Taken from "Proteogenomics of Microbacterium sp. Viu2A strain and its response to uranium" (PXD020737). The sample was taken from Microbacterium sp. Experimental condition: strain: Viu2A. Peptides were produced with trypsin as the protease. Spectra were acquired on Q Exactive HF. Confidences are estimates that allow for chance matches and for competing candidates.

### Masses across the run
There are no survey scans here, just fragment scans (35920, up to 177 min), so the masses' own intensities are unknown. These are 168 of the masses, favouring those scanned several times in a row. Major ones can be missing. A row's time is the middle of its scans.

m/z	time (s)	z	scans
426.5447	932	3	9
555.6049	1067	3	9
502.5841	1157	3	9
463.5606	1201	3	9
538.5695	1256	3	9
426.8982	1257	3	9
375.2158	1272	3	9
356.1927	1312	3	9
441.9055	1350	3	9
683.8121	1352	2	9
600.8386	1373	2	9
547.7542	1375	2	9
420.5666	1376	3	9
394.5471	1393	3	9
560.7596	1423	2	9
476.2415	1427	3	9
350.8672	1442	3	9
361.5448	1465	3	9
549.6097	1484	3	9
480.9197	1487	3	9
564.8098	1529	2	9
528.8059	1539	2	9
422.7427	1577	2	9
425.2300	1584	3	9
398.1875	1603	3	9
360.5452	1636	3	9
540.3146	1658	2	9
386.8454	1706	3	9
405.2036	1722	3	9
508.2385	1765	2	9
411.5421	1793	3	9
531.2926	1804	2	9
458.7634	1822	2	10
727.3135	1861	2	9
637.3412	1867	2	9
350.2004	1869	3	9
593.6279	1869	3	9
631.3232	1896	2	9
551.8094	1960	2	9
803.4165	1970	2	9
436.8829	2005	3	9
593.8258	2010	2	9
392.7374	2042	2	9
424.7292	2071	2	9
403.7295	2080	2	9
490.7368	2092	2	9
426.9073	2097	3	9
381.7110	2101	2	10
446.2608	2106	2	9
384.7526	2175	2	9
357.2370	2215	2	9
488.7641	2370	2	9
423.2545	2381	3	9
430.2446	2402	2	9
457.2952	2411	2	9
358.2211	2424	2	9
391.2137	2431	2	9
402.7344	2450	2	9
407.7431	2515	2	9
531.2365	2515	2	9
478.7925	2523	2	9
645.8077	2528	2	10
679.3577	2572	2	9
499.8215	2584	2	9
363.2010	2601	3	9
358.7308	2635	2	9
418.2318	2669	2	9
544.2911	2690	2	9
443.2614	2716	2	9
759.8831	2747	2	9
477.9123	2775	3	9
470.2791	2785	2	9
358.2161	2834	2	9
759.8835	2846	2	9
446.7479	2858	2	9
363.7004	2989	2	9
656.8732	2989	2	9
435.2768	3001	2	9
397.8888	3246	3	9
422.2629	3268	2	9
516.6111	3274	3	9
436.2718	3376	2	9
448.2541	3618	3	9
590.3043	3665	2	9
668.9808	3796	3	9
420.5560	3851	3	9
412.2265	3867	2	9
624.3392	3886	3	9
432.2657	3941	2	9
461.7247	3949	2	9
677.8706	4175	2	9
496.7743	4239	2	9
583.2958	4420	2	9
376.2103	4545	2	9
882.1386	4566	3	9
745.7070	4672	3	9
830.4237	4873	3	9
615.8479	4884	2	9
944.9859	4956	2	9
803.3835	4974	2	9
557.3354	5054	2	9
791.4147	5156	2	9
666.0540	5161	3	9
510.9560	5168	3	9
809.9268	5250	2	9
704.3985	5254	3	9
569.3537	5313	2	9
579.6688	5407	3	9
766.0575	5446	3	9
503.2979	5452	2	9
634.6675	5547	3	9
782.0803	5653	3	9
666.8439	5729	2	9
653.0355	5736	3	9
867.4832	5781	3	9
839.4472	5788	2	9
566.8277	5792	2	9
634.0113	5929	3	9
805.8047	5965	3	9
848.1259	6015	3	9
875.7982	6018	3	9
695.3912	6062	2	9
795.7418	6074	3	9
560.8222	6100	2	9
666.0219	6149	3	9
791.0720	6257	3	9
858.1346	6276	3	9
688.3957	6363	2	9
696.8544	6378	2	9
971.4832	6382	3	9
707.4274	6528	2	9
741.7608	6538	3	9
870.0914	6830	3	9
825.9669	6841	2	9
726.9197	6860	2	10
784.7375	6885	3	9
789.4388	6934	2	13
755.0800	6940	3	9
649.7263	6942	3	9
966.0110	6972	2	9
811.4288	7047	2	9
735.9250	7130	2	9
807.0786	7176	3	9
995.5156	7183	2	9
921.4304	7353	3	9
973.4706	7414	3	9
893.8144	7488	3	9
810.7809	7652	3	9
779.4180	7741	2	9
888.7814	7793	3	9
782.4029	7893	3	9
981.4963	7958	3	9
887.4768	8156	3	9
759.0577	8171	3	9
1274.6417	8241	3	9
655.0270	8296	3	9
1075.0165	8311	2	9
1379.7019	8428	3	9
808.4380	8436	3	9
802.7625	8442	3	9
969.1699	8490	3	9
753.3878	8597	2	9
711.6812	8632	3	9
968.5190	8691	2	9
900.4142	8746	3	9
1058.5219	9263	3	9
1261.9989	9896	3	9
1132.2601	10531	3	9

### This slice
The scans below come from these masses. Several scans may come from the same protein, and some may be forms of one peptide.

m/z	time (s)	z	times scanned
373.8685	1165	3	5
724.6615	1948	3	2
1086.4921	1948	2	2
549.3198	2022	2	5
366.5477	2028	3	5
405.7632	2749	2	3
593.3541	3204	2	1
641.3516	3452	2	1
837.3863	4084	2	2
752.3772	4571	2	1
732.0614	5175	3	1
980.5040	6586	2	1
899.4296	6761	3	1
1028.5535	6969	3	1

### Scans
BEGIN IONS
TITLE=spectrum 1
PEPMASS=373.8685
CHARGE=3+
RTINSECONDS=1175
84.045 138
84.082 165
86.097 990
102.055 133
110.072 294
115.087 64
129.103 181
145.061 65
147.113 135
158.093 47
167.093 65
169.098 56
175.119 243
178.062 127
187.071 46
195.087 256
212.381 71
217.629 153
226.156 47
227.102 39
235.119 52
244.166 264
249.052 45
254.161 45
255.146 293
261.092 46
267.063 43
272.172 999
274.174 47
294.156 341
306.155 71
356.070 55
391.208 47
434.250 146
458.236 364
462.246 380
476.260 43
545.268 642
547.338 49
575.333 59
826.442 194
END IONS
Sequence: VGHPAISGEPR
Confidence: 0.99
Source protein: Alkene reductase (F6W70_02250, A0AAD3X2U5, Microbacterium maritypicum)
Assigned peaks: imm E-H2O (84.045), imm L/I (86.097), imm E (102.055), imm H (110.072), a2 (129.103), int. SG (145.061), y1-NH3 (158.093), int. GH-CO (167.093), int. PA (169.098), y1 (175.119), int. GE (187.071), int. GH (195.087), int. EP (227.102), int. HP (235.119), y2-H2O (254.161), y2-NH3 (255.146), y2 (272.172), b3 (294.156), int. HPA (306.155), b4 (391.208), a5 (434.250), y4 (458.236), b5 (462.246), y5 (545.268), a6 (547.338), b6 (575.333), y8 (826.442)

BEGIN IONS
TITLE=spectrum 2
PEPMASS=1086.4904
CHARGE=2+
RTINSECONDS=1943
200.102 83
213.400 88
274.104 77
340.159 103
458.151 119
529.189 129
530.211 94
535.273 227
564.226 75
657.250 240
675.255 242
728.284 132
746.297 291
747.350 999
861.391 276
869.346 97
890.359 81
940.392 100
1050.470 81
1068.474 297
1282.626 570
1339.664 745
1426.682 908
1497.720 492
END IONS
Sequence: SEGSDAQASGPVPQNPDSTEAK
Confidence: 0.90
Source protein: Protein GrpE (grpE, A0AAJ5VAQ6, Microbacterium maritypicum)
Assigned peaks: int. AQ (200.102), b3 (274.104), int. PQN (340.159), b5-H2O (458.151), b6-H2O (529.189), int. PDSTE (530.211), y5 (535.273), b7-H2O (657.250), b7 (675.255), b8-H2O (728.284), b8 (746.297), y7 (747.350), y8 (861.391), b10 (890.359), b12-H2O (1068.474), y12 (1282.626), y13 (1339.664), y14 (1426.682), y15 (1497.720)

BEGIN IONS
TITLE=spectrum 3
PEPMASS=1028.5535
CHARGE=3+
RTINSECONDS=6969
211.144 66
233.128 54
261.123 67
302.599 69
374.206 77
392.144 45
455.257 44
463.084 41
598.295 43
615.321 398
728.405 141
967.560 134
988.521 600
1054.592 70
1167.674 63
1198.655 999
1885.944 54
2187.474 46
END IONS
Sequence: AIAAGAKPSTVSIIDFDEVPIPYLPGNATR
Confidence: 0.90
Source protein: Hydantoinase (MLI01_21210, A0A4Y4B6H7, Microbacterium maritypicum)
Assigned peaks: int. PI (211.144), int. PY-CO (233.128), int. PY (261.123), int. IPY (374.206), int. FDE (392.144), b6 (455.257), y6-NH3 (598.295), y6 (615.321), y7 (728.405), b11 (967.560), y9 (988.521), b12 (1054.592), b13 (1167.674), y11 (1198.655)

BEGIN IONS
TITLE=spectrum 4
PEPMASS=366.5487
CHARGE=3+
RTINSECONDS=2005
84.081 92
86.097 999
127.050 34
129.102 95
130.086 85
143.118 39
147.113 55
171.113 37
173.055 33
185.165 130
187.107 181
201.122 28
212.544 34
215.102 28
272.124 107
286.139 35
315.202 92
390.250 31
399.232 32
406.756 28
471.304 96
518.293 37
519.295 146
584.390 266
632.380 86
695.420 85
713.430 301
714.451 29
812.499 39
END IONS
Sequence: LGDVELRPAK
Confidence: 0.99
Source protein: Protein GrpE (grpE, A0AAJ5VAQ6, Microbacterium maritypicum)
Assigned peaks: imm K-NH3 (84.081), imm L/I (86.097), y1-H2O (129.102), y1-NH3 (130.086), a2 (143.118), y1 (147.113), b2 (171.113), int. GD (173.055), int. DV-CO (187.107), y2-NH3 (201.122), int. DV (215.102), int. GDV (272.124), b3 (286.139), y3 (315.202), int. ELR (399.232), y7++ (406.756), y4 (471.304), y5 (584.390), y6-H2O (695.420), y6 (713.430), y7 (812.499)

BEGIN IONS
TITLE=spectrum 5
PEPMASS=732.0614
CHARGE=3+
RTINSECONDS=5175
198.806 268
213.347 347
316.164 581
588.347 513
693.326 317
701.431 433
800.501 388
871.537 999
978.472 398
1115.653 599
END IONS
Sequence: AAQHGDLVEGTPFAVIADKVR
Confidence: 0.90
Source protein: Protein GrpE (grpE, A0AAJ5VAQ6, Microbacterium maritypicum)
Assigned peaks: int. PFA (316.164), y5 (588.347), b7 (693.326), y6 (701.431), y7 (800.501), y8 (871.537), b10 (978.472), y10 (1115.653)

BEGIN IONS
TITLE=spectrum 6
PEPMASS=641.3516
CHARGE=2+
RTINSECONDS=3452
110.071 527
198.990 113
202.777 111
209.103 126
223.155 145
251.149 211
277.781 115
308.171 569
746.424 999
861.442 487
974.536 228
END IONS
Sequence: VAHLDPVFVER
Confidence: 0.90
Source protein: Hydantoinase (MLI01_21210, A0A4Y4B6H7, Microbacterium maritypicum)
Assigned peaks: imm H (110.071), int. AH (209.103), int. HL-CO (223.155), int. HL (251.149), b3 (308.171), y6 (746.424), y7 (861.442), y8 (974.536)

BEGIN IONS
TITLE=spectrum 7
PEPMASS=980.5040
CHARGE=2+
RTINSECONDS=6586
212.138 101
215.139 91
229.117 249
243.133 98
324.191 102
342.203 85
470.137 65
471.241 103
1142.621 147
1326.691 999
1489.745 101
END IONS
Sequence: EIVEYPSPAEELEVLSR
Confidence: 0.90
Source protein: Hypothetical MoxR-like ATPase (MLI01_00740, A0A4Y4B2X2, Microbacterium maritypicum)
Assigned peaks: a2 (215.139), int. VE (229.117), b2 (243.133), b3-H2O (324.191), b3 (342.203), b4 (471.241), y10 (1142.621), y12 (1326.691), y13 (1489.745)

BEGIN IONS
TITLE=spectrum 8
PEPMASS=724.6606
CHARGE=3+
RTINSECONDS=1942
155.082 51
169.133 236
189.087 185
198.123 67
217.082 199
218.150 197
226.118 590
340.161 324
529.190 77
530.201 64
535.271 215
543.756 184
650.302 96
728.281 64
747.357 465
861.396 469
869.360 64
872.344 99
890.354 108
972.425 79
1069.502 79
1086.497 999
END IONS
Same neutral mass as scan 2, in a different charge state and at about the same time. Recurring here: scan 2's b10, y5, y7 and y8.
Sequence: SEGSDAQASGPVPQNPDSTEAK
Confidence: 0.90
Source protein: Protein GrpE (grpE, A0AAJ5VAQ6, Microbacterium maritypicum)
Assigned peaks: int. GP (155.082), a2 (189.087), int. PQ-CO (198.123), b2 (217.082), y2 (218.150), int. PQ (226.118), int. PQN (340.161), b6-H2O (529.190), y5 (535.271), y10++ (543.756), y6 (650.302), b8-H2O (728.281), y7 (747.357), y8 (861.396), b10-H2O (872.344), b10 (890.354), y9-NH3 (972.425), y10 (1086.497)

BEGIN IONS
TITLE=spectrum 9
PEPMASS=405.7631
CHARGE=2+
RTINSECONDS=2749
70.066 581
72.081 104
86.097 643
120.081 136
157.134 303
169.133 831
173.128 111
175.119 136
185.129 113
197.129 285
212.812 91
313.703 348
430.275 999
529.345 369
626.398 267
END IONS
Sequence: LAPVAALR
Confidence: 0.99
Source protein: Hydantoinase (MLI01_21210, A0A4Y4B6H7, Microbacterium maritypicum)
Assigned peaks: imm P (70.066), imm V (72.081), imm L/I (86.097), a2 (157.134), int. PV-CO (169.133), y1 (175.119), b2 (185.129), int. PV (197.129), y6++ (313.703), y4 (430.275), y5 (529.345), y6 (626.398)

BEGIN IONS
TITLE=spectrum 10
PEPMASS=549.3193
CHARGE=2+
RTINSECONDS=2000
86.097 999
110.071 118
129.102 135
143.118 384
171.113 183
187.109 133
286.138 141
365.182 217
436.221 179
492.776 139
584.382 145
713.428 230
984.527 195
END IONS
Same neutral mass as scan 4, at another charge and at about the same time. Recurring here: that scan's b2, b3, y5 and y6.
Sequence: LGDVELRPAK
Confidence: 0.99
Source protein: Protein GrpE (grpE, A0AAJ5VAQ6, Microbacterium maritypicum)
Assigned peaks: imm L/I (86.097), y1-H2O (129.102), a2 (143.118), b2 (171.113), b3 (286.138), y9++ (492.776), y5 (584.382), y6 (713.428)

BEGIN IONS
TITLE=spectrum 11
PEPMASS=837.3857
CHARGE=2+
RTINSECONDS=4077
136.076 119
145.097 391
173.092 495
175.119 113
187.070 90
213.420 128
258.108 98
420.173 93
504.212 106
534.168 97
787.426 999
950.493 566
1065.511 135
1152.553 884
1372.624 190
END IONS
Sequence: TAEGYSDYPSLESVR
Confidence: 0.99
Source protein: Alkene reductase (F6W70_02250, A0AAD3X2U5, Microbacterium maritypicum)
Assigned peaks: imm Y (136.076), a2 (145.097), b2 (173.092), y1 (175.119), int. EG (187.070), int. AEG (258.108), b5-H2O (504.212), y7 (787.426), y8 (950.493), y9 (1065.511), y10 (1152.553), y12 (1372.624)

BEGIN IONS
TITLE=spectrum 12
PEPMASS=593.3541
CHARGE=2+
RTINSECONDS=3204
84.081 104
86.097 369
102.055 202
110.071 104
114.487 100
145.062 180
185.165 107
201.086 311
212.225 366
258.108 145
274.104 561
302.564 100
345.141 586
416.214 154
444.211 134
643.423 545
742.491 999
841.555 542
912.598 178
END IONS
Sequence: FAPAGVLAPKSK
Confidence: 0.60
Alternative assignments: other, 0.40
Source protein: Type I restriction-modification system subunit M (NMQ05_01050, A0ACD4B6Q2, Microbacterium maritypicum), if the peptide is right
Assigned peaks: imm K-NH3 (84.081), imm L/I (86.097), y6 (643.423), y7 (742.491)

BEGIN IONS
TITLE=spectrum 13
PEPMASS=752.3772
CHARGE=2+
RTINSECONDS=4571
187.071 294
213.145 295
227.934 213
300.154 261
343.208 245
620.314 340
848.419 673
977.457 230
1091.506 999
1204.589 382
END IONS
Sequence: EGILNEDLYNAPR
Confidence: 0.99
Source protein: Dicarboxylate/amino acid:cation symporter (NMQ05_15715, A0ACD4B4E3, Microbacterium maritypicum)
Assigned peaks: b2 (187.071), b3 (300.154), y3 (343.208), y5 (620.314), y7 (848.419), y8 (977.457), y9 (1091.506), y10 (1204.589)

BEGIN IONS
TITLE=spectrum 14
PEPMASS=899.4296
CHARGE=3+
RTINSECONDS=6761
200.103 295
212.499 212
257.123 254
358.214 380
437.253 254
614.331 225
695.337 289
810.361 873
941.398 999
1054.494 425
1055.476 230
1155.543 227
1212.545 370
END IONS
Sequence: AQGIEAPIFLSQNDGTLMDEEYVR
Confidence: 0.90
Source protein: Hydantoinase (MLI01_21210, A0A4Y4B6H7, Microbacterium maritypicum)
Assigned peaks: b2 (200.103), b3 (257.123), int. PIF (358.214), y3 (437.253), y5 (695.337), y6 (810.361), y7 (941.398), y8 (1054.494), y18-NH3++ (1055.476), y9 (1155.543), y10 (1212.545)

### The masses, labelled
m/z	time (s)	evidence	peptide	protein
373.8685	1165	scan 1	VGHPAISGEPR	Alkene reductase (A0AAD3X2U5)
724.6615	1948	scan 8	SEGSDAQASGPVPQNPDSTEAK	grpE
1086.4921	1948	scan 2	SEGSDAQASGPVPQNPDSTEAK	grpE
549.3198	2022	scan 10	LGDVELRPAK	grpE
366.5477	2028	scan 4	LGDVELRPAK	grpE
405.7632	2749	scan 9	LAPVAALR	Hydantoinase (A0A4Y4B6H7)
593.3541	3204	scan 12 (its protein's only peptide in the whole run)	FAPAGVLAPKSK (uncertain)	Type I restriction-modification system subunit M (A0ACD4B6Q2), if the peptide is right (rests on one peptide)
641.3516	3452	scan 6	VAHLDPVFVER	Hydantoinase (A0A4Y4B6H7)
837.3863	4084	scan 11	TAEGYSDYPSLESVR	Alkene reductase (A0AAD3X2U5)
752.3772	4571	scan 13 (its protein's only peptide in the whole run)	EGILNEDLYNAPR	Dicarboxylate/amino acid:cation symporter (A0ACD4B4E3) (rests on one peptide)
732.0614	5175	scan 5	AAQHGDLVEGTPFAVIADKVR	grpE
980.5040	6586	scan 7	EIVEYPSPAEELEVLSR	Hypothetical MoxR-like ATPase (A0A4Y4B2X2)
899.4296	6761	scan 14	AQGIEAPIFLSQNDGTLMDEEYVR	Hydantoinase (A0A4Y4B6H7)
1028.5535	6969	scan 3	AIAAGAKPSTVSIIDFDEVPIPYLPGNATR	Hydantoinase (A0A4Y4B6H7)

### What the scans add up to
- Scans 1 and 11: 2 peptides of Alkene reductase (F6W70_02250, A0AAD3X2U5, Microbacterium maritypicum). These scans cover residues 104-114 and 345-359 of its 362 residues.
- Scans 2, 4, 5, 8 and 10: 3 peptides of Protein GrpE (grpE, A0AAJ5VAQ6, Microbacterium maritypicum). These scans cover residues 19-40, 131-151 and 200-209 of its 217 residues.
- Scans 3, 6, 9 and 14: 4 peptides of Hydantoinase (MLI01_21210, A0A4Y4B6H7, Microbacterium maritypicum). These scans cover residues 60-67, 203-226, 353-363 and 457-486 of its 499 residues.